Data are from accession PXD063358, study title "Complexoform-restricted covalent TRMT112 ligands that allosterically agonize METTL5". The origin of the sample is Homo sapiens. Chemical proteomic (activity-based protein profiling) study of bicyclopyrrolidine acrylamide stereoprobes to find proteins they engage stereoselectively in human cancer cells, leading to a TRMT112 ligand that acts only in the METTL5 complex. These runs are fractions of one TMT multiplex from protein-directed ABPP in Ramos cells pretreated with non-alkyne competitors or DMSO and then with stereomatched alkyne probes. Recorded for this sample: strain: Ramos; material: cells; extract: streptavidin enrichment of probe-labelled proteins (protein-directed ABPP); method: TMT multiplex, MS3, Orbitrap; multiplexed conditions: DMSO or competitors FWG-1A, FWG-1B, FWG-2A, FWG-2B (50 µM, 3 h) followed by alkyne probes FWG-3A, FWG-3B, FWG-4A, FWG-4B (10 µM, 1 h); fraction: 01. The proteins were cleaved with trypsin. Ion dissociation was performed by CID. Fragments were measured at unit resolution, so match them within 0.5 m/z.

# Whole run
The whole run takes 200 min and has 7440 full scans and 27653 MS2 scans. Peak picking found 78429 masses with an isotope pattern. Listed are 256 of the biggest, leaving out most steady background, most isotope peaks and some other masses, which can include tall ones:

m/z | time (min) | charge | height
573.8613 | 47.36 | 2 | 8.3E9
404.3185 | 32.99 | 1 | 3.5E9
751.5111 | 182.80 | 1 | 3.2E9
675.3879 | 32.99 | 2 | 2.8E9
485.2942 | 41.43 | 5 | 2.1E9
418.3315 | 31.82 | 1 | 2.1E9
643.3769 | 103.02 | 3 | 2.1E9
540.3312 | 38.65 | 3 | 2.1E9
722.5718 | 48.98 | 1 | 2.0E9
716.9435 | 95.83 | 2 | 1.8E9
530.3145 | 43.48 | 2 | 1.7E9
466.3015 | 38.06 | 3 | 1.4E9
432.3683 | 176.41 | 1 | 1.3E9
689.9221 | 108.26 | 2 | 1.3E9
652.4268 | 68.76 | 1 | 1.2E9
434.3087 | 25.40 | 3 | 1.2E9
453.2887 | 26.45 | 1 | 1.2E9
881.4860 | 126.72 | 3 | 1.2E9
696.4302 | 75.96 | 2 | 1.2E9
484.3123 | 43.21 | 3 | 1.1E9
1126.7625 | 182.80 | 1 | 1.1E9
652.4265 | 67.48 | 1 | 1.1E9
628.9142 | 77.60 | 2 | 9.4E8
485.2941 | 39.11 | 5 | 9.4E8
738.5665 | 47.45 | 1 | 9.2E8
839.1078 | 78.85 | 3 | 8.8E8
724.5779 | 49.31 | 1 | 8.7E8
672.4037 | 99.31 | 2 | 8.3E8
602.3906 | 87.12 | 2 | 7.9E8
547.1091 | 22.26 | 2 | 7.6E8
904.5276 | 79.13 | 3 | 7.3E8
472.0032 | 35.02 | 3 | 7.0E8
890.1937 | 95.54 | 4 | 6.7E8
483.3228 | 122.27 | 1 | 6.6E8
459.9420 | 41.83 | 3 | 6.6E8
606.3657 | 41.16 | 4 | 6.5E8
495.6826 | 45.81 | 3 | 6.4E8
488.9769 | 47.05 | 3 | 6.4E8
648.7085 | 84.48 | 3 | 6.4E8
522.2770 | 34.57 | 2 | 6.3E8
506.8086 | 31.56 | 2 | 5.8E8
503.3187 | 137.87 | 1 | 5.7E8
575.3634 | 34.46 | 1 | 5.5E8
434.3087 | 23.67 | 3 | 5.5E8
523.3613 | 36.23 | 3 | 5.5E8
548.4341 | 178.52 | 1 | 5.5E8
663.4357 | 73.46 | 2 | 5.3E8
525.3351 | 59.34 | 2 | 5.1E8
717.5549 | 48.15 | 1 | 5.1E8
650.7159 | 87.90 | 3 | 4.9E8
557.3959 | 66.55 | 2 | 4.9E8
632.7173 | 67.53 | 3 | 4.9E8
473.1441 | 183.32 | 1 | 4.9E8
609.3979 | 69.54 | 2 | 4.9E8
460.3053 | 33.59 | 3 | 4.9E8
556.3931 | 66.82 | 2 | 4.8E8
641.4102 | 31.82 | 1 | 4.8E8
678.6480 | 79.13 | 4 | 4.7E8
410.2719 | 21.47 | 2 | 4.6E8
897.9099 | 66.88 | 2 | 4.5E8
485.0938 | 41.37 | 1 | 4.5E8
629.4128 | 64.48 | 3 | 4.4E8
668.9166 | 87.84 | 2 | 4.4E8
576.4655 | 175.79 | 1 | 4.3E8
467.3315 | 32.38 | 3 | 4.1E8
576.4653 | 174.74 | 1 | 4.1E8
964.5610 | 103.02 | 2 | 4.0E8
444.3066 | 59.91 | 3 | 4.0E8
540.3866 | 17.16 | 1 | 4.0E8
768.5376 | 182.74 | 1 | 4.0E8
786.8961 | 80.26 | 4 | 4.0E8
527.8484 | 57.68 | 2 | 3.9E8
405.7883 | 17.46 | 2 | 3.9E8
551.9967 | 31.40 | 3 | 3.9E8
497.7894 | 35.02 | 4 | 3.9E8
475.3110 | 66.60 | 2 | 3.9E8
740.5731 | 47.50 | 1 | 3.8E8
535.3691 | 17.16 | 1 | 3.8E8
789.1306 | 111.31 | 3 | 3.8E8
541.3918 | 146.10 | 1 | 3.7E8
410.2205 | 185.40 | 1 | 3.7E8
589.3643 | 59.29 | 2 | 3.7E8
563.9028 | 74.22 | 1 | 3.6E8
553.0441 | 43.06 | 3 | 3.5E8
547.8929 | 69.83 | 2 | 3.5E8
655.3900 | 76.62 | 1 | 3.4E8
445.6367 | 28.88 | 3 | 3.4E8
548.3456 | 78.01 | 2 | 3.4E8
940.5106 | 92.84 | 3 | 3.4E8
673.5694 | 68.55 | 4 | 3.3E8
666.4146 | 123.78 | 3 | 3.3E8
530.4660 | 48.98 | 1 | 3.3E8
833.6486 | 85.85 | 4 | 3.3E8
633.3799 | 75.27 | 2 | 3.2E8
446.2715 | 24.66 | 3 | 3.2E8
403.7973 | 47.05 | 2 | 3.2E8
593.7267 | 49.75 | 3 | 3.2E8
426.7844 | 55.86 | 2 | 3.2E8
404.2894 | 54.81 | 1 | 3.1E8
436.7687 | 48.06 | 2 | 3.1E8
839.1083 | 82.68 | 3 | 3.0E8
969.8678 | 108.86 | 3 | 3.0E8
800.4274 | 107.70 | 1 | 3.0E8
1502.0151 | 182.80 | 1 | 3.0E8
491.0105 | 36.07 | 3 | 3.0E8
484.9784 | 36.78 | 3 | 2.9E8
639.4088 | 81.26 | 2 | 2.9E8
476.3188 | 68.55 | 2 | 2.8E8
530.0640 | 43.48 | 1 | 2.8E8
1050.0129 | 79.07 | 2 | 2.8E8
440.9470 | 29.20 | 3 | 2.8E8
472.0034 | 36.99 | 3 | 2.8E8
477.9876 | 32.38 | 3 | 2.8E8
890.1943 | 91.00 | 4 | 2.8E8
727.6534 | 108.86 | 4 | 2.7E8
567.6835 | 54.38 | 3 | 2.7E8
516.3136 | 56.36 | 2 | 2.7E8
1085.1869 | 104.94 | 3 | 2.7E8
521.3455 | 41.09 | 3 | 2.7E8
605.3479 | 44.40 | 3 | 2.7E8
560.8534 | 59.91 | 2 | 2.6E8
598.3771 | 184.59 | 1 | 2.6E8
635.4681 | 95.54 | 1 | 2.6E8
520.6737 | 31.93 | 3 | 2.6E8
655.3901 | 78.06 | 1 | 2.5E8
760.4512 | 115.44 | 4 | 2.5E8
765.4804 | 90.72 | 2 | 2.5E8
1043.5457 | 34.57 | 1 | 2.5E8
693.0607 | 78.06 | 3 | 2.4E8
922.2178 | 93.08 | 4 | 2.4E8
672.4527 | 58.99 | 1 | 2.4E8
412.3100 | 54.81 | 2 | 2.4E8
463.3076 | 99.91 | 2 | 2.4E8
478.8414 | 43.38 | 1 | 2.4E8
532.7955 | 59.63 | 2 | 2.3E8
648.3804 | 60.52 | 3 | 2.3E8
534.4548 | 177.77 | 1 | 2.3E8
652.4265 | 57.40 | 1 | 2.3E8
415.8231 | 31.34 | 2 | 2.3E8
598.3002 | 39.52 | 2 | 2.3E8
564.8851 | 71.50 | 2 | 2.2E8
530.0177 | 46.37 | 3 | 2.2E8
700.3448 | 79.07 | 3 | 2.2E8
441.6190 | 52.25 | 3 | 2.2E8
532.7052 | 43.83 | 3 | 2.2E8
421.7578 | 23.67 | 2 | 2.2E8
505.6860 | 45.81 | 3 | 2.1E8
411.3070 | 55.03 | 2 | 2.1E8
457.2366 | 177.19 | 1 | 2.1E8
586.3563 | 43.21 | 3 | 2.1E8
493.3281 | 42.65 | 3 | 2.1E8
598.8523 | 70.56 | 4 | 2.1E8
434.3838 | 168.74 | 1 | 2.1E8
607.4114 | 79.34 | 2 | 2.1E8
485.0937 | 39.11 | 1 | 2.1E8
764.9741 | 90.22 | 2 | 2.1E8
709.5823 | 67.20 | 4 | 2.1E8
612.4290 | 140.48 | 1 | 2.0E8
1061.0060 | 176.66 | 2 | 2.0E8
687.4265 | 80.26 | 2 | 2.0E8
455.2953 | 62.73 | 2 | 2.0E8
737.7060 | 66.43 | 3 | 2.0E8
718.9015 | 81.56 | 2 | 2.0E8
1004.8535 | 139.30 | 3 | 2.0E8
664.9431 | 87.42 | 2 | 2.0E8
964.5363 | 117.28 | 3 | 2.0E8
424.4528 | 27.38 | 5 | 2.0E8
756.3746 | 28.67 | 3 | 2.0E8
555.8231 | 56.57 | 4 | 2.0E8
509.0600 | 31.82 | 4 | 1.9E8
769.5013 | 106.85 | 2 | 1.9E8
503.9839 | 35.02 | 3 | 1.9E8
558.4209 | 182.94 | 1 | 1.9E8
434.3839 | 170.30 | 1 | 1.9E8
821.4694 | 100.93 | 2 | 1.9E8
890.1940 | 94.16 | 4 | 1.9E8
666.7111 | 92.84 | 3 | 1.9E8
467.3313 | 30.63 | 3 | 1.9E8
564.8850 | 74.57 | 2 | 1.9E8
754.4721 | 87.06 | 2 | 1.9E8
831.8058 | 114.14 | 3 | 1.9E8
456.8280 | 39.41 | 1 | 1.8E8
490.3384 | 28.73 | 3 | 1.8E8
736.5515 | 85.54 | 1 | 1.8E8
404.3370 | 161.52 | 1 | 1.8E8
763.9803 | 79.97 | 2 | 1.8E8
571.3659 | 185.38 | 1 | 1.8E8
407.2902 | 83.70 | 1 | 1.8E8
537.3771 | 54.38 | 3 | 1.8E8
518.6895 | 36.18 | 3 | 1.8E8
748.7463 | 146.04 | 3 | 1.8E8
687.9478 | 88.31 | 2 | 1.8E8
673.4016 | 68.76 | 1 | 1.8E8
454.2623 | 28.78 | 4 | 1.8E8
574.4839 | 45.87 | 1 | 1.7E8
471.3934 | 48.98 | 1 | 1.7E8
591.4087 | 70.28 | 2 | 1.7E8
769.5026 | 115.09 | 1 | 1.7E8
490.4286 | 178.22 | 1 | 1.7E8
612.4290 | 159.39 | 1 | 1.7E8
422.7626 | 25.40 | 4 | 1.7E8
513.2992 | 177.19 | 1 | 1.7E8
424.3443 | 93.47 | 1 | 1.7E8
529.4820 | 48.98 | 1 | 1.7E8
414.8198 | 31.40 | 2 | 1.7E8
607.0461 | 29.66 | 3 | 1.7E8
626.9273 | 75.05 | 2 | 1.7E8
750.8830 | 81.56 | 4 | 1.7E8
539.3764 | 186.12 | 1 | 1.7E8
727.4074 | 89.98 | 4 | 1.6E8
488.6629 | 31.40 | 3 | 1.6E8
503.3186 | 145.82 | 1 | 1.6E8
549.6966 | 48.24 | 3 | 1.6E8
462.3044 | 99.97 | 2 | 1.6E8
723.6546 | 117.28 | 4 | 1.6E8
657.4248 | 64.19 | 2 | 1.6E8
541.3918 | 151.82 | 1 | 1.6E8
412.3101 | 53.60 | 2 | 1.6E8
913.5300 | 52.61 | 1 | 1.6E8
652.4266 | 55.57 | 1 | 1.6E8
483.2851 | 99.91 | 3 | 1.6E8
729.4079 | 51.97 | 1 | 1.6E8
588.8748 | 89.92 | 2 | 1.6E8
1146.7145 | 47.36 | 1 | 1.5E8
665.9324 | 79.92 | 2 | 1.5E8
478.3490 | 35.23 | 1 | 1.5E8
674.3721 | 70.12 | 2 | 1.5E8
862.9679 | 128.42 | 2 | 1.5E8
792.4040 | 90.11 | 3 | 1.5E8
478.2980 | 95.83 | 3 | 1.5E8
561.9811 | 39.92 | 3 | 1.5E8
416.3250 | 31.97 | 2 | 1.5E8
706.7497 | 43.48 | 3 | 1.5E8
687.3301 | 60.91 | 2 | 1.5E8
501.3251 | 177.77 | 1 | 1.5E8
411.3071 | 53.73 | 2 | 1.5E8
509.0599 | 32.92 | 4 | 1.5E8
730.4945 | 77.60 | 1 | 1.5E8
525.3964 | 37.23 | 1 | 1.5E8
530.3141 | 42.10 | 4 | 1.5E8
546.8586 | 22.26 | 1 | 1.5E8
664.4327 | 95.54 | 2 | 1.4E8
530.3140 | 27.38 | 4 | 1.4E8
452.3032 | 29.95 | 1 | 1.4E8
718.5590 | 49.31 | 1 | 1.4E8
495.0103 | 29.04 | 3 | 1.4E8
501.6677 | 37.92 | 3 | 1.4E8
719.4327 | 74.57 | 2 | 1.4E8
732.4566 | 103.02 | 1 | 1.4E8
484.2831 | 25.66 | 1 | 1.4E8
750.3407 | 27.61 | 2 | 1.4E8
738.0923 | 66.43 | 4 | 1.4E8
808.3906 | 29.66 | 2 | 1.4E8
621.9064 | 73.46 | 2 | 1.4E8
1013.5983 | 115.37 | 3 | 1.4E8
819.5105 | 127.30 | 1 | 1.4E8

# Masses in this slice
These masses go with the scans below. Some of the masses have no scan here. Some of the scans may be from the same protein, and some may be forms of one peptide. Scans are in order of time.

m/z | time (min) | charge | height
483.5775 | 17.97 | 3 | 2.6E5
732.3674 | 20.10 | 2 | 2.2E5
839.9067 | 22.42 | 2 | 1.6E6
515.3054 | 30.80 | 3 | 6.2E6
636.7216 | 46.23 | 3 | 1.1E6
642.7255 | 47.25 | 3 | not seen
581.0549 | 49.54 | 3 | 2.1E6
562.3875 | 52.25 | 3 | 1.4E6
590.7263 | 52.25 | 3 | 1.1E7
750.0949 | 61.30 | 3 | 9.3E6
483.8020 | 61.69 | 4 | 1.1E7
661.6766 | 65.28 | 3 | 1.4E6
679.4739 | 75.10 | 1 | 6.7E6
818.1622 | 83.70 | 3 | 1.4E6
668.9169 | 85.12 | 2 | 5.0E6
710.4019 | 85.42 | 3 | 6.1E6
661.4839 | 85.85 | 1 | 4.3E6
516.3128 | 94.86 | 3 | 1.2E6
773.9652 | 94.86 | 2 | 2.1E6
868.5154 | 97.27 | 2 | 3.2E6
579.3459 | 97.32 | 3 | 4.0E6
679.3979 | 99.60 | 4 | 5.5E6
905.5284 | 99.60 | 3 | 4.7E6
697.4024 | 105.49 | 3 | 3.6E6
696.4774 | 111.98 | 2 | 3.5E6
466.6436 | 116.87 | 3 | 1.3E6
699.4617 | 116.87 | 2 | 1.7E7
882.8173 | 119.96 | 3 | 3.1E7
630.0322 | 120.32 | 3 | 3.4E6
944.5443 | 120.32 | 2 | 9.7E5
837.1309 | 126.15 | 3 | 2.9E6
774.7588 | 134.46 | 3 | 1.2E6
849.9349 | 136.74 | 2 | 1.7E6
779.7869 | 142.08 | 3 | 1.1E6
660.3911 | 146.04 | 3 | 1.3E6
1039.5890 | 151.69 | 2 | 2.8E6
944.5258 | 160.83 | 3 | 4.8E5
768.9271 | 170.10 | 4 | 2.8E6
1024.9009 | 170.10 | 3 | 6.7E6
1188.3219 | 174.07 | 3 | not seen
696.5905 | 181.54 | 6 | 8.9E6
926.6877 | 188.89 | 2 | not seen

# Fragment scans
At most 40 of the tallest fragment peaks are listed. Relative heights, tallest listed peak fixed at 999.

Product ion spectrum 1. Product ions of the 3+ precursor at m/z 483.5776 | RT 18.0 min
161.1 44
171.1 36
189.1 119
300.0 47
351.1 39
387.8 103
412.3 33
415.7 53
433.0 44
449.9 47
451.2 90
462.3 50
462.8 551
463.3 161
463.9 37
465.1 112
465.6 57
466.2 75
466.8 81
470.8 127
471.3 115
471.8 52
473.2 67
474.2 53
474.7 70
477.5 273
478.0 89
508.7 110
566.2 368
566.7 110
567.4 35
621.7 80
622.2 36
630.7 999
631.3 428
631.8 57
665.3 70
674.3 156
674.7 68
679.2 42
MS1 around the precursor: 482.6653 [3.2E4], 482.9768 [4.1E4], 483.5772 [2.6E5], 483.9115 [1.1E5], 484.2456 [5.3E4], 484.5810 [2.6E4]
Putative peptide: none found

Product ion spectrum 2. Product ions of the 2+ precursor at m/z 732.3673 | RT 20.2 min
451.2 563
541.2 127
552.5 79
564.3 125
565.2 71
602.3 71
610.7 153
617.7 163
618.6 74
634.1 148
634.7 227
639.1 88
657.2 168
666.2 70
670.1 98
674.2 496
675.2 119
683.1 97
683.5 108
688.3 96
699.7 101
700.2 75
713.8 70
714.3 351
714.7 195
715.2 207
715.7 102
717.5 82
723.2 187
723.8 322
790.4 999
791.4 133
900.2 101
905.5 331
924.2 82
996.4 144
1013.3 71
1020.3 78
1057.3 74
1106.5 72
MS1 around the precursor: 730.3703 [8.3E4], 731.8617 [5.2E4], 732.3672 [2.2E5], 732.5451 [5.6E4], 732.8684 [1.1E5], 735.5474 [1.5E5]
Putative peptide: NENSNDPELK[TMTpro]
Confidence in the match: almost certain
From: DnaJ homolog subfamily C member 10 (DNAJC10, Q8IXB1)
Marked peaks: y(4)+ at 790.4 | y(1)+ at 451.2 | b(6)+ at 674.2 | y(5)+ at 905.5 | p-H2O++ at 723.2 | b(6)-NH3+ at 657.2 | y(8)++ at 610.7 | b(9)-NH3+ at 996.4 | y(4)+ isotope at 791.4 | b(5)-H2O+ at 541.2 | y(2)+ at 564.3 | b(6)+ isotope at 675.2 | b(8)+ at 900.2 | y(7)+ at 1106.5 | b(9)+ at 1013.3 | y(9)-H2O++ at 666.2

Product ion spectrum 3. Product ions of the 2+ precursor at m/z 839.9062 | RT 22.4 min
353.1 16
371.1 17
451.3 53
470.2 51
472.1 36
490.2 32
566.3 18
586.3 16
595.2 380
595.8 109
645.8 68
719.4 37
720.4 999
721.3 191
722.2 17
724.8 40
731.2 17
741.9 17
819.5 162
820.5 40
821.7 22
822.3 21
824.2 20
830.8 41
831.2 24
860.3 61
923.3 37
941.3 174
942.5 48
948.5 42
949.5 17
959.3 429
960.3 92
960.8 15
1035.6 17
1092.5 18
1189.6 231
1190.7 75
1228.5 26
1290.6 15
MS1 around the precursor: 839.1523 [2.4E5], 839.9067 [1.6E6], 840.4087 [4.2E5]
Putative peptide: SGDETPGSEVPGDK[TMTpro]
Confidence in the match: almost certain
From: Heterogeneous nuclear ribonucleoprotein U-like protein 2 (HNRNPUL2, Q1KMD3)
Marked peaks: y(4)+ at 720.4 | b(10)+ at 959.3 | y(9)++ at 595.2 | y(9)+ at 1189.6 | y(4)+ isotope at 721.3 | b(10)-H2O+ at 941.3 | y(5)+ at 819.5 | b(10)+ isotope at 960.3 | y(9)+ isotope at 1190.7 | y(10)++ at 645.8 | b(9)+ at 860.3 | y(1)+ at 451.3 | b(10)-H2O+ isotope at 942.5 | y(6)+ at 948.5 | p-H2O++ at 830.8 | y(5)+ isotope at 820.5 | b(5)-H2O+ at 472.1 | b(5)+ at 490.2 | b(13)+ at 1228.5 | y(2)+ at 566.3 | b(4)-H2O+ at 371.1 | y(6)+ isotope at 949.5

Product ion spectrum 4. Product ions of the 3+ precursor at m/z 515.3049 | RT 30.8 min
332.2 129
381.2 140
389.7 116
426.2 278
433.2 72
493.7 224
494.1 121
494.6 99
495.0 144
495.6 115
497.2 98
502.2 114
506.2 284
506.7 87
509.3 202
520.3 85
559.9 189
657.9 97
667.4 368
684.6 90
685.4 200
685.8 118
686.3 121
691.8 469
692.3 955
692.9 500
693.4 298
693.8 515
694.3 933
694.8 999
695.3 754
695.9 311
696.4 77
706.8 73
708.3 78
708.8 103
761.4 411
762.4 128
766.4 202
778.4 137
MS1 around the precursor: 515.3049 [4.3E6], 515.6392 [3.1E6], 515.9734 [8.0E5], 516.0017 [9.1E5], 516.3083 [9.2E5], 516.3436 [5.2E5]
Putative peptide: [TMTpro]-QSFVPVRPGPR
Confidence in the match: almost certain
From: Protein-glutamine gamma-glutamyltransferase K (TGM1, P22735)
Marked peaks: b(3)+ at 667.4 | y(4)+ at 426.2 | p-H2O+++ at 509.3 | b(4)+ at 766.4 | b(10)++ at 685.4 | b(7)++ at 559.9 | y(7)+ at 778.4 | y(7)++ at 389.7 | b(2)-H2O+ at 502.2 | b(2)+ at 520.3 | b(1)+ at 433.2

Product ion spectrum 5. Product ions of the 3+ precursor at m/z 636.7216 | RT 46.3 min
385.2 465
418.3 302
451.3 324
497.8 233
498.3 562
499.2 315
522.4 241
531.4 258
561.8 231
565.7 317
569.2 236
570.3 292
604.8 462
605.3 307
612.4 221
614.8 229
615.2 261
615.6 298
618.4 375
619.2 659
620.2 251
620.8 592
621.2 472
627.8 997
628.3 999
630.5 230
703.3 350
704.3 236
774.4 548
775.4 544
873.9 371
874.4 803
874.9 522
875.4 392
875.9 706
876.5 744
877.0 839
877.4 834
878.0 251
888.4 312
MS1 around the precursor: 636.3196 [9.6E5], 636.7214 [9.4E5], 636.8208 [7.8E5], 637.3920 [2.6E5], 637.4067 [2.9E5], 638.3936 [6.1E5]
Putative peptide: unidentified

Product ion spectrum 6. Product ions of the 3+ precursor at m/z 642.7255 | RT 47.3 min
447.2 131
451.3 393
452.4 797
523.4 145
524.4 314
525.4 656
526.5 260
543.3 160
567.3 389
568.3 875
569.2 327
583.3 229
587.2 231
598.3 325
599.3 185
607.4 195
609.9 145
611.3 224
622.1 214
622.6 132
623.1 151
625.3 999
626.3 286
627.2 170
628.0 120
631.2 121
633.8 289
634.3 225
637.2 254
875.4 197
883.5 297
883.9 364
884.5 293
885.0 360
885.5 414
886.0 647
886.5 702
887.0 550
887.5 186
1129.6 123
Putative peptide: [TMTpro]-K[TMTpro]QSVNYFK[TMTpro]
Confidence in the match: about even
From: Syndetin (VPS50, Q96JG6), if the peptide is right
Marked peaks: y(1)+ at 451.3 | y(2)+ at 598.3 | b(5)++ at 583.3 | y(4)+ at 875.4

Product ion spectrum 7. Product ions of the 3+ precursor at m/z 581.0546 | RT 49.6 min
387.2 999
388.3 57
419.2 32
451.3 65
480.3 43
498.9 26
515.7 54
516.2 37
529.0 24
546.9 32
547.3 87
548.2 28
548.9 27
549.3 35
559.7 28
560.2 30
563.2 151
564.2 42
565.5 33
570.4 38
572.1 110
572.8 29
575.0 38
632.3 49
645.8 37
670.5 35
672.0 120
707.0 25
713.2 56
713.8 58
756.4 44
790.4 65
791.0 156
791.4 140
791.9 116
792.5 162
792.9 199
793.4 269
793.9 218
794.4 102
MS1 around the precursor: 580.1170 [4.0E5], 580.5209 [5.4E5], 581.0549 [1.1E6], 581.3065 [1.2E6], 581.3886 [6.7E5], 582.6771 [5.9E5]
Putative peptide: [TMTpro]-NVNLIK[TMTpro]K[TMTpro]
Confidence in the match: highly likely
From: WD repeat-containing protein 43 (WDR43, Q15061)
Marked peaks: y(1)+ at 451.3 | b(3)+ at 632.3 | b(1)+ at 419.2

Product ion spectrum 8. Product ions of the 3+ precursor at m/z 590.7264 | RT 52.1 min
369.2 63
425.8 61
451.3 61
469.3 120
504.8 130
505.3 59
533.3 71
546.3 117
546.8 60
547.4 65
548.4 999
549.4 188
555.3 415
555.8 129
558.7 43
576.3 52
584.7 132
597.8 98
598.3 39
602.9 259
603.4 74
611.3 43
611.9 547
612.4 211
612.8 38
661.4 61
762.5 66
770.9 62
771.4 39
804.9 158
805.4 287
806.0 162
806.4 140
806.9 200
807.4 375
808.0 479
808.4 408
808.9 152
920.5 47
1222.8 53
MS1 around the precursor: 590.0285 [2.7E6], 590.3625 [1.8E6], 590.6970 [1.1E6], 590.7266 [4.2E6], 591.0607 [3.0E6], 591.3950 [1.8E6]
Putative peptide: [TMTpro]-K[TMTpro]LSATIPK[TMTpro]
Confidence in the match: almost certain
From: Isoform 2 of Cytoskeleton-associated protein 2 (CKAP2, Q8WWK9-4) (or a close relative)
Marked peaks: y(2)+ at 548.4 | b(6)++ at 611.9 | b(5)++ at 555.3 | b(6)-H2O++ at 602.9 | y(2)+ isotope at 549.4 | p-H2O+++ at 584.7 | b(4)++ at 504.8 | b(3)++ at 469.3 | b(5)-H2O++ at 546.3 | y(4)+ at 762.5 | b(1)++ at 369.2 | y(1)+ at 451.3 | y(3)+ at 661.4 | b(2)++ at 425.8 | b(6)+ at 1222.8

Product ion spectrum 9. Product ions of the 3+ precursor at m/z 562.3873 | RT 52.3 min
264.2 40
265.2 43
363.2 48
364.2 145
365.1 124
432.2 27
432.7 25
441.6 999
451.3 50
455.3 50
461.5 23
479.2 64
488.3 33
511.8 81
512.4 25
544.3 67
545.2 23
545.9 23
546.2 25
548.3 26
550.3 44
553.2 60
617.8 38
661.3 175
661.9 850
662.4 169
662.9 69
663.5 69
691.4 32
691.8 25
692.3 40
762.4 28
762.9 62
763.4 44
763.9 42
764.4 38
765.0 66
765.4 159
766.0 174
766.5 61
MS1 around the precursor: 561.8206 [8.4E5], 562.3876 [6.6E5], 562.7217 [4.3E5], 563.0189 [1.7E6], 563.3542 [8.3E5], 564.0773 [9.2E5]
Putative peptide: [TMTpro]-K[TMTpro]TAILVK[TMTpro]
Confidence in the match: about even
From: Protein strawberry notch homolog 1 (SBNO1, A3KN83), if the peptide is right
Marked peaks: b(4)++ at 511.8 | y(1)+ at 451.3 | y(2)+ at 550.3 | b(6)++ at 617.8

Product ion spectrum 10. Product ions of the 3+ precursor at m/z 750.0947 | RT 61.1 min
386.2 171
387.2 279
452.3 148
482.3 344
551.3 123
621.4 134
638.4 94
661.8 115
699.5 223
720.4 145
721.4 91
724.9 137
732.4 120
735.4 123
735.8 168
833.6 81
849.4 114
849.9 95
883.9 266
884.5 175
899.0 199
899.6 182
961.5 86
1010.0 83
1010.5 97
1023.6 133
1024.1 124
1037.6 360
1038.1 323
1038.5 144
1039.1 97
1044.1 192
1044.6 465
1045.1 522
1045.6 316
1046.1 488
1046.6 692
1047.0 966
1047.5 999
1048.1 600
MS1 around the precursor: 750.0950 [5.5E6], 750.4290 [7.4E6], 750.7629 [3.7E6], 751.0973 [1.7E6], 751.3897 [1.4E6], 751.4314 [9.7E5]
Putative peptide: [TMTpro]-FVSTTSQNTQLVRPPIR
Confidence in the match: highly likely
From: Isoform 2 of Cytoskeleton-associated protein 2 (CKAP2, Q8WWK9-4) (or a close relative)
Marked peaks: b(16)++ at 1037.6 | y(4)+ at 482.3 | b(13)++ at 883.9 | y(16)++ at 899.0 | b(1)+ at 452.3 | y(6)-NH3+ at 720.4 | b(2)+ at 551.3 | y(11)++ at 661.8 | y(15)++ at 849.4 | y(5)+ or b(3)+ at 638.4 | y(7)-NH3+ at 833.6

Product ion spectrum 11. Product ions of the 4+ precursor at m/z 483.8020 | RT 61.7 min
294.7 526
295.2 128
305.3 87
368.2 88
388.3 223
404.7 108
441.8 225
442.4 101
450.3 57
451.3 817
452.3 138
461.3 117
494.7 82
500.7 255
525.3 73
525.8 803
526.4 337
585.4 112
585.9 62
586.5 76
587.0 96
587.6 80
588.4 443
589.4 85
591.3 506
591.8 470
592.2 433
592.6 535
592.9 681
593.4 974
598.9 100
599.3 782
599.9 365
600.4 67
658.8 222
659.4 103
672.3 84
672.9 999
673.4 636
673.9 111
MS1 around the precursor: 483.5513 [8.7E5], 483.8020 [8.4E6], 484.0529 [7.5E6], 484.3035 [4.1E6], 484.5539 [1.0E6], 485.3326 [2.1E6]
Putative peptide: [TMTpro]-AK[TMTpro]LEFFHK[TMTpro]
Confidence in the match: almost certain
From: Inhibitor of nuclear factor kappa-B kinase subunit alpha (CHUK, O15111)
Marked peaks: b(6)++ at 672.9 | y(1)+ at 451.3 | b(4)++ at 525.8 | b(5)++ at 599.3 | y(2)+ at 588.4 | y(4)++ at 441.8 | y(1)+ isotope at 452.3 | y(4)+++ or y(2)++ at 295.2 | b(3)++ at 461.3 | b(2)++ at 404.7 | y(3)++ at 368.2 | y(2)+ isotope at 589.4

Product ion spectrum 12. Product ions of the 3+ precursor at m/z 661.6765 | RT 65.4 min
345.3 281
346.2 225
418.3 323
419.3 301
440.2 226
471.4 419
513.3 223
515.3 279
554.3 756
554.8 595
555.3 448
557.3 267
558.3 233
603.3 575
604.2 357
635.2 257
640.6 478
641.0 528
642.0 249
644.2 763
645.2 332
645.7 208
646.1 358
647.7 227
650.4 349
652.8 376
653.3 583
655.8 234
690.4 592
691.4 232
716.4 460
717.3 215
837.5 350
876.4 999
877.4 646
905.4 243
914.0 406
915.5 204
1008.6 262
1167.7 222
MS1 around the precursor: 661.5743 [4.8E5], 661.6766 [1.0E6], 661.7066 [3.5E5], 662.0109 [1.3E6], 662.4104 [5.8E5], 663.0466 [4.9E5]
Putative peptide: [TMTpro]-LGTGGFGNVC[Carbamidomethyl]LYQHR
Confidence in the match: almost certain
From: Inhibitor of nuclear factor kappa-B kinase subunit alpha (CHUK, O15111)
Marked peaks: y(6)+ at 876.4 | b(9)++ at 554.3 | y(6)+ isotope at 877.4 | b(5)+ at 690.4 | y(4)+ at 603.3 | y(5)+ at 716.4 | b(6)+ at 837.5 | b(1)+ at 418.3 | b(8)+ at 1008.6 | b(14)++ at 905.4 | p-H2O+++ at 655.8 | b(5)+ isotope at 691.4 | y(10)++ at 647.7 | y(3)+ at 440.2 | y(5)+ isotope at 717.3

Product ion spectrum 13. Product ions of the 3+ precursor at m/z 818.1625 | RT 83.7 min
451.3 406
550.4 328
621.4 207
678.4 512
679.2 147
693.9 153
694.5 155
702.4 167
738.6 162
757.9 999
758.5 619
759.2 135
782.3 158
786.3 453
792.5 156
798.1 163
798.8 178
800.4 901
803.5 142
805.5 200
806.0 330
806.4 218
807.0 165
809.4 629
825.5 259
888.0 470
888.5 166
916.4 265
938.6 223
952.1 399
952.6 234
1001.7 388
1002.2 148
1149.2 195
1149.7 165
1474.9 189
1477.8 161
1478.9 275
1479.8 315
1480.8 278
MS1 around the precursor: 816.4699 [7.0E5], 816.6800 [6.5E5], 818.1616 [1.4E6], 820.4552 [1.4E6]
Putative peptide: [TMTpro]-K[TMTpro]VYATSQQIFGAVK[TMTpro]
Confidence in the match: almost certain
From: MICOS complex subunit MIC27 (APOOL, Q6UXV4)
Marked peaks: b(8)++ at 757.9 | y(12)++ at 809.4 | y(4)+ at 678.4 | b(10)++ at 888.0 | y(1)+ at 451.3 | b(12)++ at 952.1 | b(13)++ at 1001.7 | y(2)+ at 550.4 | b(11)++ at 916.4 | y(5)+ at 825.5 | y(6)+ at 938.6 | y(3)+ at 621.4 | b(9)-H2O++ at 805.5 | b(7)++ at 693.9

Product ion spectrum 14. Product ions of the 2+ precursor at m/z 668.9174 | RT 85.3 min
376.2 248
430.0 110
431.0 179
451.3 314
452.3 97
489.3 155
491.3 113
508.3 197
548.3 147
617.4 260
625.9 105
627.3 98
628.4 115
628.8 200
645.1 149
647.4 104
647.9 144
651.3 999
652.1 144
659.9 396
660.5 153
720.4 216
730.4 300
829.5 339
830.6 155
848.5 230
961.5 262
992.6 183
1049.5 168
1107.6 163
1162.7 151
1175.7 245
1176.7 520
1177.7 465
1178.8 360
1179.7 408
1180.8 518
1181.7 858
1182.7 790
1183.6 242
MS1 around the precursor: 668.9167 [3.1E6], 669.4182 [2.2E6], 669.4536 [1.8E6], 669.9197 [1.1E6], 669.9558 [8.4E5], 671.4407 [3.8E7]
Putative peptide: [TMTpro]-ALQIVYGIR
Confidence in the match: almost certain
From: Kinetochore protein Nuf2 (NUF2, Q9BZD4)
Marked peaks: p-H2O++ at 659.9 | b(5)+ at 829.5 | b(4)+ at 730.4 | y(8)+ at 961.5 | b(3)+ at 617.4 | b(1)+ at 376.2 | y(7)+ at 848.5 | y(6)+ at 720.4 | y(4)+ at 508.3 | b(6)+ at 992.6 | b(7)+ at 1049.5 | b(2)+ at 489.3 | b(5)+ isotope at 830.6 | b(8)+ at 1162.7 | y(4)-NH3+ at 491.3

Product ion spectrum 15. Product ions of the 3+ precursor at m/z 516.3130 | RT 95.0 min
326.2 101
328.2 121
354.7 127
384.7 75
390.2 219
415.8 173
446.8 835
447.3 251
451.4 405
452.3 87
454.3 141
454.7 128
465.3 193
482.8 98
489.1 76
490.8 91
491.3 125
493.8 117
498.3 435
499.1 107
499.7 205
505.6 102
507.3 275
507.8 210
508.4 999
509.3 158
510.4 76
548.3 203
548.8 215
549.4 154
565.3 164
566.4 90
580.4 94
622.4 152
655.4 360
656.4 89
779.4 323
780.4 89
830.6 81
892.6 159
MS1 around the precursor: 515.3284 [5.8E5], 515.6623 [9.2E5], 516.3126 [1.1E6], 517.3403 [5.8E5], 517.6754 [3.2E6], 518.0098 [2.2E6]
Putative peptide: [TMTpro]-QFAQLFGK[TMTpro]
Confidence in the match: almost certain
From: TNF receptor-associated factor 5 (TRAF5, O00463)
Marked peaks: y(2)+ at 508.4 | b(5)++ at 446.8 | y(1)+ at 451.4 | y(3)+ at 655.4 | b(4)+ at 779.4 | b(4)++ at 390.2 | b(7)++ at 548.8 | b(5)+ at 892.6 | y(2)+ isotope at 509.3 | y(2)-NH3+ at 491.3 | y(3)++ at 328.2 | b(2)+ at 580.4 | b(4)+ isotope at 780.4 | y(3)+ isotope at 656.4 | y(1)+ isotope at 452.3 | y(4)++ at 384.7

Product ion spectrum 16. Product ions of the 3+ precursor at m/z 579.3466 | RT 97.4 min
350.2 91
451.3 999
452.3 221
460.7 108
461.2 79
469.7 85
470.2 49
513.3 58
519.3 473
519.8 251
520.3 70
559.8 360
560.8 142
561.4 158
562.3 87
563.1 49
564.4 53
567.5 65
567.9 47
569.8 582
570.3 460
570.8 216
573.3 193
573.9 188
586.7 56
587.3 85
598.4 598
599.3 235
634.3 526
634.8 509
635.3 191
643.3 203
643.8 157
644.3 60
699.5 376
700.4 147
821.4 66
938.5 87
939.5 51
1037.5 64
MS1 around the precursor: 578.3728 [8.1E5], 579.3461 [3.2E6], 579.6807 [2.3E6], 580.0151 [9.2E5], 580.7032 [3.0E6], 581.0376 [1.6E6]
Putative peptide: [TMTpro]-QLSFTGVTFK[TMTpro]
Confidence in the match: highly likely
From: Protein strawberry notch homolog 1 (SBNO1, A3KN83)
Marked peaks: y(1)+ at 451.3 | y(2)+ at 598.4 | b(8)++ at 569.8 | b(9)-H2O++ at 634.3 | b(7)++ at 519.3 | y(3)+ at 699.5 | y(2)+ isotope at 599.3 | y(1)+ isotope at 452.3 | b(9)++ or y(9)-H2O++ at 643.3 | p-H2O+++ at 573.3 | y(3)+ isotope at 700.4 | b(6)-H2O++ at 460.7 | y(3)++ at 350.2 | b(6)+ at 938.5 | b(6)++ or y(6)-H2O++ at 469.7 | b(7)+ at 1037.5 | b(6)+ isotope at 939.5

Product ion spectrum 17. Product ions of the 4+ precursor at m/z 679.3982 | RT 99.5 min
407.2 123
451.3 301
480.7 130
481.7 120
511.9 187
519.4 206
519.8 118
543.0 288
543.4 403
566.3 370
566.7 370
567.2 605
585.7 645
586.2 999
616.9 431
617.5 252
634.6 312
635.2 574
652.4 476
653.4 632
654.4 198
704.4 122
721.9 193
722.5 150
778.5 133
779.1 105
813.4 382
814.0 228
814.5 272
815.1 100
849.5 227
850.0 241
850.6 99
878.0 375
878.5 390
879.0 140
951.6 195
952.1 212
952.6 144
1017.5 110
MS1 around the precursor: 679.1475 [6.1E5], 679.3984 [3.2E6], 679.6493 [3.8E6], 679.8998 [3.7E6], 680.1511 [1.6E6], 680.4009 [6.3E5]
Putative peptide: [TMTpro]-STPK[TMTpro]PIPILAAGFC[Carbamidomethyl]SDK[TMTpro]
Confidence in the match: almost certain
From: WD repeat-containing protein 43 (WDR43, Q15061)
Marked peaks: y(3)+ at 653.4 | b(6)++ at 616.9 | b(12)++ at 878.5 | y(4)+ at 813.4 | y(2)+ at 566.3 | y(1)+ at 451.3 | b(11)++ at 850.0 | b(10)++ at 814.0 | b(13)++ at 952.1 | y(3)+ isotope at 654.4 | b(8)++ at 721.9 | b(4)++ at 511.9 | b(9)++ at 778.5 | y(5)++ at 480.7 | y(4)++ at 407.2 | y(6)+ at 1017.5

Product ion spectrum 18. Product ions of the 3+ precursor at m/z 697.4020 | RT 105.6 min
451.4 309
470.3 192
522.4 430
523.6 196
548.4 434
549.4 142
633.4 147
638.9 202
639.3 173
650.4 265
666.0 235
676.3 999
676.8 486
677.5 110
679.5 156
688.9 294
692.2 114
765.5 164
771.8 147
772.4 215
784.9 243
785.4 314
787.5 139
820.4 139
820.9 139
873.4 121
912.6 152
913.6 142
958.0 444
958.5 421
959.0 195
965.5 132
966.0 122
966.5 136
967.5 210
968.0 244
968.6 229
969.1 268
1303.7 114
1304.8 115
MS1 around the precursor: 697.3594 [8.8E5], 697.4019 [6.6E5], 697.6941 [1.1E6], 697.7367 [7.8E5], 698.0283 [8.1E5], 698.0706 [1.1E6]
Putative peptide: [TMTpro]-AYILFYVEHQAK[TMTpro]
Confidence in the match: almost certain
From: Ubiquitin carboxyl-terminal hydrolase 3 (USP3, Q9Y6I4)
Marked peaks: y(2)+ at 522.4 | y(1)+ at 451.4 | y(3)+ at 650.4 | b(10)++ at 784.9 | b(4)+ at 765.5 | b(5)+ at 912.6 | y(3)-NH3+ at 633.4 | b(11)++ at 820.9 | y(4)+ at 787.5 | b(8)+ isotope at 1304.8 | b(8)+ at 1303.7

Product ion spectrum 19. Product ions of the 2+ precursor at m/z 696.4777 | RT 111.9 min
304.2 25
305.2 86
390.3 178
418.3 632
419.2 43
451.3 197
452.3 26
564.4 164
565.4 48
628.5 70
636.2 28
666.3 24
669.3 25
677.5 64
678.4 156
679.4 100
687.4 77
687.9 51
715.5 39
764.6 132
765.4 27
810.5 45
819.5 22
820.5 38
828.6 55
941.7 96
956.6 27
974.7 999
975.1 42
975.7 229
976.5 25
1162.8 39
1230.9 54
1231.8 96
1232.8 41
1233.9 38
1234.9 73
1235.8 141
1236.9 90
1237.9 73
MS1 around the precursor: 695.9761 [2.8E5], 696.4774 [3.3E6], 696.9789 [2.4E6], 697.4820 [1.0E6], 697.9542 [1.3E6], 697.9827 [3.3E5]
Putative peptide: [TMTpro]-LPLSLLK[TMTpro]
Confidence in the match: highly likely
From: Sodium-coupled neutral amino acid transporter 4 (SLC38A4, Q969I6) (or a close relative)
Marked peaks: y(6)+ at 974.7 | b(1)+ at 418.3 | y(1)+ at 451.3 | a(1)+ at 390.3 | y(2)+ at 564.4 | y(4)+ at 764.6 | b(6)+ at 941.7 | b(3)+ at 628.5 | y(3)+ at 677.5 | b(5)+ at 828.6 | y(2)+ isotope at 565.4 | b(5)-H2O+ at 810.5 | b(1)+ isotope at 419.2 | b(4)+ at 715.5 | y(6)-H2O+ at 956.6 | y(4)+ isotope at 765.4 | y(1)+ isotope at 452.3

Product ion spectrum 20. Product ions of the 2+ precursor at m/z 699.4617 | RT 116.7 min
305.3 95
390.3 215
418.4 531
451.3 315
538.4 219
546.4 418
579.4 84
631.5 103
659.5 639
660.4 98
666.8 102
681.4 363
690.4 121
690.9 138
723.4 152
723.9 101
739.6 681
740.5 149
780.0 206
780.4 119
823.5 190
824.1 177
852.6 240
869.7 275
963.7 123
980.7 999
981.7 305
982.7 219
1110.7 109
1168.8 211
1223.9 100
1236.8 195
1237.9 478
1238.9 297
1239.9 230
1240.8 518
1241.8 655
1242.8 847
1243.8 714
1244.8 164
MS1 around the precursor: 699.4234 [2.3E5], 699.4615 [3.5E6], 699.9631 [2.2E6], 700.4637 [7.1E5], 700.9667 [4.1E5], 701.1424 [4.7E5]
Putative peptide: [TMTpro]-IQLPIIQLR
Confidence in the match: almost certain
From: Inhibitor of nuclear factor kappa-B kinase subunit alpha (CHUK, O15111)
Marked peaks: y(8)+ at 980.7 | y(6)+ at 739.6 | b(3)+ at 659.5 | b(1)+ at 418.4 | b(2)+ at 546.4 | y(8)+ isotope at 981.7 | b(5)+ at 869.7 | y(7)+ at 852.6 | a(1)+ at 390.3 | y(6)+ isotope at 740.5 | y(8)-NH3+ at 963.7 | p-H2O++ at 690.4 | b(7)+ at 1110.7 | a(3)+ at 631.5 | b(8)+ at 1223.9 | b(3)+ isotope at 660.4

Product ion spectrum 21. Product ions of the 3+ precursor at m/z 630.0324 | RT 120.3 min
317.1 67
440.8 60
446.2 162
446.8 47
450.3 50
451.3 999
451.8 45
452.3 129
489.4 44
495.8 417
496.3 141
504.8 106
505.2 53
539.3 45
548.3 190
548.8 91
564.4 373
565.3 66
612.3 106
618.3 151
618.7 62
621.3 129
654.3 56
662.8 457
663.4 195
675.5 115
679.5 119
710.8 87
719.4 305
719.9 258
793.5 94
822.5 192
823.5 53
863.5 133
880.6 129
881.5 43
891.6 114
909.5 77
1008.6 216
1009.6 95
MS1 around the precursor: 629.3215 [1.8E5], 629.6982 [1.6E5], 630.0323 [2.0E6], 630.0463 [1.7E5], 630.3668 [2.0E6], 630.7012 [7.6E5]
Putative peptide: [TMTpro]-ALWFSVSNDLK[TMTpro]
Confidence in the match: almost certain
From: Protein strawberry notch homolog 1 (SBNO1, A3KN83) (or a close relative)
Marked peaks: y(1)+ at 451.3 | b(9)++ at 662.8 | b(6)-H2O++ at 495.8 | y(2)+ at 564.4 | b(10)++ at 719.4 | b(6)+ at 1008.6 | b(4)+ at 822.5 | b(7)++ at 548.3 | b(5)-H2O++ at 446.2 | y(5)-NH3+ at 863.5 | y(5)+ at 880.6 | y(3)+ at 679.5 | b(3)+ at 675.5 | b(5)-H2O+ at 891.6 | b(6)++ at 504.8 | b(6)+ isotope at 1009.6 | y(4)+ at 793.5 | b(5)+ at 909.5 | y(2)+ isotope at 565.3 | y(5)++ at 440.8 | b(4)+ isotope at 823.5 | b(7)-H2O++ at 539.3 | b(2)+ at 489.4 | y(5)+ isotope at 881.5

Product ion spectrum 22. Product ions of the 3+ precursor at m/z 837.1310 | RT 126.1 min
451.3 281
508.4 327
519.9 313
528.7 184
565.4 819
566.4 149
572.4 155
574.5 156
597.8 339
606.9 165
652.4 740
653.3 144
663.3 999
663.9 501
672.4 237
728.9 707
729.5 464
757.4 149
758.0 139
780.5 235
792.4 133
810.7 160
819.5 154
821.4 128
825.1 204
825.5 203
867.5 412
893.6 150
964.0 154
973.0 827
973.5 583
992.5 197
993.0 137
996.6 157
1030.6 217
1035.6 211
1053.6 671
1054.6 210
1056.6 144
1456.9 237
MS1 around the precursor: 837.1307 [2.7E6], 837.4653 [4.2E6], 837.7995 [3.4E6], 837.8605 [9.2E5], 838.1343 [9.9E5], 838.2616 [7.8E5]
Putative peptide: [TMTpro]-GVIFATYSSLIGESQSGGK[TMTpro]
Confidence in the match: almost certain
From: Protein strawberry notch homolog 1 (SBNO1, A3KN83)
Marked peaks: b(10)-H2O++ at 663.3 | b(16)++ at 973.0 | y(3)+ at 565.4 | y(4)+ at 652.4 | b(11)++ at 728.9 | y(8)+ at 1053.6 | y(6)+ at 867.5 | y(2)+ at 508.4 | y(1)+ at 451.3 | b(10)++ at 672.4 | b(11)+ at 1456.9 | y(5)+ at 780.5 | y(8)-H2O+ at 1035.6 | y(8)+ isotope at 1054.6 | b(17)-H2O++ at 992.5 | b(9)-H2O++ at 606.9 | y(7)+ at 996.6 | b(3)+ at 574.5 | b(8)++ at 572.4 | b(16)-H2O++ at 964.0 | b(6)+ at 893.6 | y(3)+ isotope at 566.4 | b(12)++ at 757.4 | y(4)+ isotope at 653.3 | b(7)+ at 1056.6 | b(5)+ at 792.4

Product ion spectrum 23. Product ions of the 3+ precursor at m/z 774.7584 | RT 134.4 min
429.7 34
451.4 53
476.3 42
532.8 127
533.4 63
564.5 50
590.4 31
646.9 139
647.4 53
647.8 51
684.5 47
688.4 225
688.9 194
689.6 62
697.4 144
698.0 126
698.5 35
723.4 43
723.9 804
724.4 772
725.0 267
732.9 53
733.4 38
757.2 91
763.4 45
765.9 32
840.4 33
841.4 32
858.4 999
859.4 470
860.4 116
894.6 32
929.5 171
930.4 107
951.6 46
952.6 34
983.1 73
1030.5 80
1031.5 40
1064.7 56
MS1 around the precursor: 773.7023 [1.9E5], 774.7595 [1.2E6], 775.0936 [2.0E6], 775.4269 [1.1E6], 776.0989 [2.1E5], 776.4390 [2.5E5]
Putative peptide: [TMTpro]-LYSLLGIDLTAPSNNSSPR
Confidence in the match: highly likely
From: Protein strawberry notch homolog 1 (SBNO1, A3KN83)
Marked peaks: y(8)+ at 858.4 | b(11)-H2O++ at 723.9 | y(8)+ isotope at 859.4 | b(10)-H2O++ at 688.4 | y(9)+ at 929.5 | b(10)++ at 697.4 | b(9)++ at 646.9 | b(7)++ at 532.8 | y(9)+ isotope at 930.4 | y(10)+ at 1030.5 | b(7)+ at 1064.7 | b(6)+ at 951.6 | y(10)+ isotope at 1031.5 | b(6)+ isotope at 952.6 | y(8)++ at 429.7 | y(8)-H2O+ at 840.4 | b(5)+ at 894.6

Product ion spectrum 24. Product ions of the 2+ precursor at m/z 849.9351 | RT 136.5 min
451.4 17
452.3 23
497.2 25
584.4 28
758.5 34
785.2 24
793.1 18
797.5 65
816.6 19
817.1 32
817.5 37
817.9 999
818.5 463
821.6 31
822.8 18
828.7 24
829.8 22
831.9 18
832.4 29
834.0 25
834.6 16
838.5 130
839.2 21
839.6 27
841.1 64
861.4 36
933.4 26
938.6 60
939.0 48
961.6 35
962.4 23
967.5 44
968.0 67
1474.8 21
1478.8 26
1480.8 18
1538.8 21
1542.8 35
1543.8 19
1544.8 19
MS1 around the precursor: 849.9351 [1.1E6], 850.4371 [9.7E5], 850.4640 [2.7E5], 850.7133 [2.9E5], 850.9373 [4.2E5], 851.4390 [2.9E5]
Putative peptide: [TMTpro]-FM[Oxidation]FDLFQQFR
Confidence in the match: about even
From: Serpin B3 (SERPINB3, P29508) (or a close relative), if the peptide is right
Marked peaks: y(6)+ at 838.5 | p-H2O++ at 841.1 | b(4)+ at 861.4 | y(6)-NH3+ at 821.6 | b(1)+ at 452.3

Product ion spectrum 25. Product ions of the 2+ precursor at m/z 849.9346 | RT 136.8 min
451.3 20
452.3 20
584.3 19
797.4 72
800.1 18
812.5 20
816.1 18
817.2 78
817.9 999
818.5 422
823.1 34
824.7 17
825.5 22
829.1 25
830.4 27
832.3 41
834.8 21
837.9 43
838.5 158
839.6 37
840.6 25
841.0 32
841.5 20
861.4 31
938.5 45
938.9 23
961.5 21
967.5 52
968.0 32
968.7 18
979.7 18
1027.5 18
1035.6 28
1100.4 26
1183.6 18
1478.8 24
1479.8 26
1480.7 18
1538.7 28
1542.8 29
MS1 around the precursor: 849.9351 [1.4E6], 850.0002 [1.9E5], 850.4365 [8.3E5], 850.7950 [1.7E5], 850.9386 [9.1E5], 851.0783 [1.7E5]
Putative peptide: [TMTpro]-FM[Oxidation]FDLFQQFR
Confidence in the match: about even
From: Serpin B3 (SERPINB3, P29508) (or a close relative), if the peptide is right
Marked peaks: y(6)+ at 838.5 | y(6)+ isotope at 839.6 | p-H2O++ at 841.0 | b(4)+ at 861.4 | y(8)+ at 1100.4

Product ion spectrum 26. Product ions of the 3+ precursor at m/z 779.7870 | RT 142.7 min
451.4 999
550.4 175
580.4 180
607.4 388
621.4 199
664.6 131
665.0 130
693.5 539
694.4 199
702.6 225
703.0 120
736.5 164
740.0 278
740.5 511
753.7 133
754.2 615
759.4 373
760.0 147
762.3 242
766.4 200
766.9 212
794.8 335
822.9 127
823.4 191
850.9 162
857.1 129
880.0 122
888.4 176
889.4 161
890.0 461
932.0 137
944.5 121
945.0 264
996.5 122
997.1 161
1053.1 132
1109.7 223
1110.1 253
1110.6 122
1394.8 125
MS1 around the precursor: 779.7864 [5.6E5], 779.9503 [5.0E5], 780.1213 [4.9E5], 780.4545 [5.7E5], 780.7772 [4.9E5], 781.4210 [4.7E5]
Putative peptide: [TMTpro]-ILFSTWNLDHIIEK[TMTpro]
Confidence in the match: almost certain
From: DNA fragmentation factor subunit beta (DFFB, O76075)
Marked peaks: y(1)+ at 451.4 | y(3)+ at 693.5 | b(10)++ at 766.9 | y(3)+ isotope at 694.4 | b(11)++ at 823.4 | y(2)+ at 580.4 | y(9)++ at 736.5 | b(9)+ at 1394.8 | b(12)++ at 880.0

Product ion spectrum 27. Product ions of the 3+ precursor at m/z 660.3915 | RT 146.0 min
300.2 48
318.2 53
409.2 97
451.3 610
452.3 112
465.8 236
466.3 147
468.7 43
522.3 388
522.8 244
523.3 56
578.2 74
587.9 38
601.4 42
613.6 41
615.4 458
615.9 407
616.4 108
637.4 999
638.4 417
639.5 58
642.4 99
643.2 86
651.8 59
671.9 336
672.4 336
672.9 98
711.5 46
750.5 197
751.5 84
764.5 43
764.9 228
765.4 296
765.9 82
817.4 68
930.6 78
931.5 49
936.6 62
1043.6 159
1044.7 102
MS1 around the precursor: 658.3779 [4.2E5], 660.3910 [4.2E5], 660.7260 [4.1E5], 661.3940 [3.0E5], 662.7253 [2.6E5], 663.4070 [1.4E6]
Putative peptide: [TMTpro]-TPDQAILWLWK[TMTpro]
Confidence in the match: almost certain
From: Sulfhydryl oxidase 2 (QSOX2, Q6ZRP7)
Marked peaks: y(2)+ at 637.4 | y(1)+ at 451.3 | b(8)++ at 615.4 | y(2)+ isotope at 638.4 | b(7)++ at 522.3 | b(9)++ at 671.9 | b(10)++ at 765.4 | b(6)++ at 465.8 | y(3)+ at 750.5 | b(7)+ at 1043.6 | y(1)+ isotope at 452.3 | b(7)+ isotope at 1044.7 | b(5)++ at 409.2 | y(3)+ isotope at 751.5 | b(6)+ at 930.6 | b(5)+ at 817.4 | y(4)+ at 936.6 | b(6)+ isotope at 931.5 | y(4)++ at 468.7

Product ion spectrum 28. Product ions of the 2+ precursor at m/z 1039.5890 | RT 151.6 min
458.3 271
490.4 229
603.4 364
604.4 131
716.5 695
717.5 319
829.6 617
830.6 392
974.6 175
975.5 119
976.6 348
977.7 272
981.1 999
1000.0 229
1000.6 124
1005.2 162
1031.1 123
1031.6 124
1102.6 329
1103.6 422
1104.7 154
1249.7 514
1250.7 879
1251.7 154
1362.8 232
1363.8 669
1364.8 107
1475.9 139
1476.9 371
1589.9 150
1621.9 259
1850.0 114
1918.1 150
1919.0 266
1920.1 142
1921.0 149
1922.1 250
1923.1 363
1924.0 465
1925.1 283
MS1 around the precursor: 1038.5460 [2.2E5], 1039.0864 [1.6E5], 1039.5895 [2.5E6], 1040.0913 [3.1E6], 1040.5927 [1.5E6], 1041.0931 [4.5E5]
Putative peptide: [TMTpro]-GQLLIFGATNWDLIGR
Confidence in the match: highly likely
From: Protein RCC2 (RCC2, Q9P258)
Marked peaks: b(4)+ at 716.5 | b(5)+ at 829.6 | y(11)+ at 1249.7 | b(5)+ isotope at 830.6 | b(3)+ at 603.4 | b(6)+ at 976.6 | y(10)+ at 1102.6 | b(4)+ isotope at 717.5 | b(6)+ isotope at 977.7 | y(4)+ at 458.3 | y(12)+ at 1362.8 | b(2)+ at 490.4 | y(8)+ at 974.6 | y(13)+ at 1475.9 | b(3)+ isotope at 604.4 | y(8)+ isotope at 975.5

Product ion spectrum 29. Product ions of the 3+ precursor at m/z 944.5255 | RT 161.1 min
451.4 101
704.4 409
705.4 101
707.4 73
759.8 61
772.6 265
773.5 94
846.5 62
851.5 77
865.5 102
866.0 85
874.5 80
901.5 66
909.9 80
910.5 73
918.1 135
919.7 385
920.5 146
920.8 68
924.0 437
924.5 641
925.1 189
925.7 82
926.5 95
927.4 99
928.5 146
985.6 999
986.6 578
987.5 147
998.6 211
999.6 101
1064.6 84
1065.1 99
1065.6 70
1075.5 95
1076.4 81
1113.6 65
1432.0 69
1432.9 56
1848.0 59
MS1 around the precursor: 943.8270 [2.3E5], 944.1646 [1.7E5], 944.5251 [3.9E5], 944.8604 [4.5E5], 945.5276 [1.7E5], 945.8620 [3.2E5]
Putative peptide: [TMTpro]-QLLLFPNSTIGDSGVPALPSLTMR
Confidence in the match: highly likely
From: RAF proto-oncogene serine/threonine-protein kinase (RAF1, P04049)
Marked peaks: y(9)+ at 985.6 | y(9)+ isotope at 986.6 | b(15)++ at 924.0 | y(6)+ at 704.4 | b(5)+ at 919.7 | b(4)+ at 772.6 | b(6)-H2O+ at 998.6 | b(14)-H2O++ at 865.5 | y(6)+ isotope at 705.4 | b(6)-H2O+ isotope at 999.6 | b(18)++ at 1065.1 | b(4)+ isotope at 773.5 | b(14)++ at 874.5 | y(17)++ at 851.5 | b(10)+ at 1432.0 | b(5)-H2O+ at 901.5 | b(13)++ at 846.5 | b(10)+ isotope at 1432.9

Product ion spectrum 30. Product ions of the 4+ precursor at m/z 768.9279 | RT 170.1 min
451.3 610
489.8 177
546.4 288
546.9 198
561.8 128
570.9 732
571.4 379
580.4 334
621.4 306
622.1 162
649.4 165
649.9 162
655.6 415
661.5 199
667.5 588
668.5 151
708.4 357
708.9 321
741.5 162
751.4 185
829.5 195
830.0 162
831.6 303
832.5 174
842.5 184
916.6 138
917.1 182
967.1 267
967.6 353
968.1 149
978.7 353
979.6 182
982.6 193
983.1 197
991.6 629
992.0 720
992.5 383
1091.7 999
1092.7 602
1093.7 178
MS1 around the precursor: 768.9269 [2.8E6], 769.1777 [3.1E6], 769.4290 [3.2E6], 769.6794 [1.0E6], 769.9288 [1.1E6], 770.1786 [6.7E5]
Putative peptide: [TMTpro]-IWGLGFLPQVSTDLTPQTFSEK[TMTpro]
Confidence in the match: highly likely
From: DnaJ homolog subfamily C member 10 (DNAJC10, Q8IXB1)
Marked peaks: b(7)+ at 1091.7 | y(7)++ at 570.9 | y(15)++ at 991.6 | y(1)+ at 451.3 | b(7)+ isotope at 1092.7 | y(3)+ at 667.5 | b(6)+ at 978.7 | y(2)+ at 580.4 | y(8)++ at 621.4 | b(5)+ at 831.6 | b(7)++ at 546.4 | b(15)++ at 967.1 | b(3)+ at 661.5 | y(12)++ at 829.5 | y(15)-H2O++ at 982.6 | b(6)+ isotope at 979.6 | b(6)++ at 489.8 | b(5)+ isotope at 832.5 | y(3)-H2O+ at 649.4 | y(3)+ isotope at 668.5 | b(14)++ at 916.6

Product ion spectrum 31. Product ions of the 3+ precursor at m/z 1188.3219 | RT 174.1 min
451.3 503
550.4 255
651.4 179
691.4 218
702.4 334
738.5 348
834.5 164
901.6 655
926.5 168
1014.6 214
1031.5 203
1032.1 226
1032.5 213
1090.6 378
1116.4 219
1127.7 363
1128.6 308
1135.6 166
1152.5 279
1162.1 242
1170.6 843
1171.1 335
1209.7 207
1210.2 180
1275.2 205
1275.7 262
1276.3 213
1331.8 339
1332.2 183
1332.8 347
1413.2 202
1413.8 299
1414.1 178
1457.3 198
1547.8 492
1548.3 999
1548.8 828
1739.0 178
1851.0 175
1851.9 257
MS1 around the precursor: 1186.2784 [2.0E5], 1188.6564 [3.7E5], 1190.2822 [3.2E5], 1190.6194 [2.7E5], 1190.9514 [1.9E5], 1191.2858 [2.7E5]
Putative peptide: [TMTpro]-SEAVGM[Oxidation]SNQTDLLALGTAVGSILLYSTVK[TMTpro]
Confidence in the match: highly likely
From: WD repeat-containing protein 43 (WDR43, Q15061)
Marked peaks: y(20)++ at 1170.6 | y(5)+ at 901.6 | y(1)+ at 451.3 | b(28)-H2O++ at 1547.8 | y(7)+ at 1127.7 | y(4)+ at 738.5 | b(24)++ at 1331.8 | y(7)+ isotope at 1128.6 | y(2)+ at 550.4 | b(21)++ at 1162.1 | b(4)+ at 691.4 | y(6)+ at 1014.6 | b(22)-H2O++ at 1209.7 | b(23)++ at 1275.2 | b(18)-H2O++ at 1031.5 | b(25)++ at 1413.2 | y(3)+ at 651.4 | b(15)+ at 1851.0 | b(15)++ at 926.5

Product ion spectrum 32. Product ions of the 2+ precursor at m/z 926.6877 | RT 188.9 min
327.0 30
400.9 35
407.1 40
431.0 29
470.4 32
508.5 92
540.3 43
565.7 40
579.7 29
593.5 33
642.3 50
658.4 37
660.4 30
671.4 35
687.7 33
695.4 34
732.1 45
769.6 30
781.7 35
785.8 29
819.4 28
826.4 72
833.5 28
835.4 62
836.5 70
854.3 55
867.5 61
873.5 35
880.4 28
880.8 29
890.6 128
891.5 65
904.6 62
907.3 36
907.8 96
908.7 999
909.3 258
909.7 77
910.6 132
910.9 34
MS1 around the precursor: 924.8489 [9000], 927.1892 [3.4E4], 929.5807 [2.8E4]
Putative peptide: unidentified

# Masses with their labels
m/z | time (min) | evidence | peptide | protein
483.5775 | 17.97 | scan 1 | unassigned | -
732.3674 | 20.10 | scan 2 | NENSNDPELK[TMTpro] | DNAJC10
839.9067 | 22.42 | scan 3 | SGDETPGSEVPGDK[TMTpro] | HNRNPUL2
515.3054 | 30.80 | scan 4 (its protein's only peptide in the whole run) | [TMTpro]-QSFVPVRPGPR | TGM1 (rests on one peptide)
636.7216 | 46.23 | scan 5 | unassigned | -
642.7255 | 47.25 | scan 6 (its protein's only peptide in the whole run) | [TMTpro]-K[TMTpro]QSVNYFK[TMTpro] (uncertain) | VPS50, if the peptide is right (rests on one peptide)
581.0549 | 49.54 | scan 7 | [TMTpro]-NVNLIK[TMTpro]K[TMTpro] | WDR43
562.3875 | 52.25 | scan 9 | [TMTpro]-K[TMTpro]TAILVK[TMTpro] (uncertain) | SBNO1, if the peptide is right
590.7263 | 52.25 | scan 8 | [TMTpro]-K[TMTpro]LSATIPK[TMTpro] | CKAP2 (or a close relative)
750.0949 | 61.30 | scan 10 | [TMTpro]-FVSTTSQNTQLVRPPIR | CKAP2 (or a close relative)
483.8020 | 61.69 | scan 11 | [TMTpro]-AK[TMTpro]LEFFHK[TMTpro] | CHUK
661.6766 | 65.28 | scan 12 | [TMTpro]-LGTGGFGNVC[Carbamidomethyl]LYQHR | CHUK
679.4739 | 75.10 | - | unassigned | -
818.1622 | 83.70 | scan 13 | [TMTpro]-K[TMTpro]VYATSQQIFGAVK[TMTpro] | APOOL
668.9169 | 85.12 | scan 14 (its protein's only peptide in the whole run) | [TMTpro]-ALQIVYGIR | NUF2 (rests on one peptide)
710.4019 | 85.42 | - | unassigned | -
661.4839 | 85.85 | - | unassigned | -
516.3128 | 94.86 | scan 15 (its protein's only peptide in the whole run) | [TMTpro]-QFAQLFGK[TMTpro] | TRAF5 (rests on one peptide)
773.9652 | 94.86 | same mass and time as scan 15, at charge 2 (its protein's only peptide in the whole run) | [TMTpro]-QFAQLFGK[TMTpro] | TRAF5 (rests on one peptide)
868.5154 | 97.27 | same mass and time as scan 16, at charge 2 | [TMTpro]-QLSFTGVTFK[TMTpro] | SBNO1
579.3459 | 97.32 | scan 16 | [TMTpro]-QLSFTGVTFK[TMTpro] | SBNO1
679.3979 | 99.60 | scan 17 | [TMTpro]-STPK[TMTpro]PIPILAAGFC[Carbamidomethyl]SDK[TMTpro] | WDR43
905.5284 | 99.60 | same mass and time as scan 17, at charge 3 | [TMTpro]-STPK[TMTpro]PIPILAAGFC[Carbamidomethyl]SDK[TMTpro] | WDR43
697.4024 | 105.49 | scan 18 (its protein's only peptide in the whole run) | [TMTpro]-AYILFYVEHQAK[TMTpro] | USP3 (rests on one peptide)
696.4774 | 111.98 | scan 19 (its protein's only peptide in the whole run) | [TMTpro]-LPLSLLK[TMTpro] | SLC38A4 (or a close relative) (rests on one peptide)
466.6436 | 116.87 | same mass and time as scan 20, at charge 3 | [TMTpro]-IQLPIIQLR | CHUK
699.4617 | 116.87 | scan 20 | [TMTpro]-IQLPIIQLR | CHUK
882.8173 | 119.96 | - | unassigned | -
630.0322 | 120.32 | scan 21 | [TMTpro]-ALWFSVSNDLK[TMTpro] | SBNO1 (or a close relative)
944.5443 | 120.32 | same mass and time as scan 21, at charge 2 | [TMTpro]-ALWFSVSNDLK[TMTpro] | SBNO1 (or a close relative)
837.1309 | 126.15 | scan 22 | [TMTpro]-GVIFATYSSLIGESQSGGK[TMTpro] | SBNO1
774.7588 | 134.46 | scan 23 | [TMTpro]-LYSLLGIDLTAPSNNSSPR | SBNO1
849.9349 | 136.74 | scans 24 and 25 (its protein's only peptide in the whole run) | [TMTpro]-FM[Oxidation]FDLFQQFR (uncertain) | SERPINB3 (or a close relative), if the peptide is right (rests on one peptide)
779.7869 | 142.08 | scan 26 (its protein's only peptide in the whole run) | [TMTpro]-ILFSTWNLDHIIEK[TMTpro] | DFFB (rests on one peptide)
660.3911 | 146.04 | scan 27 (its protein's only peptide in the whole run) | [TMTpro]-TPDQAILWLWK[TMTpro] | QSOX2 (rests on one peptide)
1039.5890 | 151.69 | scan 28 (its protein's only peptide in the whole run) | [TMTpro]-GQLLIFGATNWDLIGR | RCC2 (rests on one peptide)
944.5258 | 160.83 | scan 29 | [TMTpro]-QLLLFPNSTIGDSGVPALPSLTMR | RAF1
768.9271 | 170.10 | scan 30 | [TMTpro]-IWGLGFLPQVSTDLTPQTFSEK[TMTpro] | DNAJC10
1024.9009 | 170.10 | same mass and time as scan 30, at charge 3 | [TMTpro]-IWGLGFLPQVSTDLTPQTFSEK[TMTpro] | DNAJC10
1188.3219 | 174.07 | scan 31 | [TMTpro]-SEAVGM[Oxidation]SNQTDLLALGTAVGSILLYSTVK[TMTpro] | WDR43
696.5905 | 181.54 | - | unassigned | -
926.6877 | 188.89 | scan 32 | unassigned | -

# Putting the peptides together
- Scans 2 and 30: 2 peptides of DnaJ homolog subfamily C member 10 (DNAJC10, Q8IXB1). These scans cover residues 376-385 and 662-683 of its 793 residues.
- Scans 7, 17 and 31: 3 peptides of WD repeat-containing protein 43 (WDR43, Q15061). These scans cover residues 85-113, 328-344 and 486-492 of its 677 residues.
- Scans 8 and 10: 2 peptides of Isoform 2 of Cytoskeleton-associated protein 2 (CKAP2, Q8WWK9-4). These scans cover residues 206-213 and 241-257 of its 494 residues. Each could also come from a close relative.
- Scans 11, 12 and 20: 3 peptides of Inhibitor of nuclear factor kappa-B kinase subunit alpha (CHUK, O15111). These scans cover residues 21-35, 416-424 and 478-485 of its 745 residues.
- Scans 16, 21, 22 and 23: 4 peptides of Protein strawberry notch homolog 1 (SBNO1, A3KN83). These scans cover residues 346-356, 395-413, 535-544 and 677-695 of its 1393 residues. 1 of the peptides could also come from a close relative. Scan 9 may belong here too.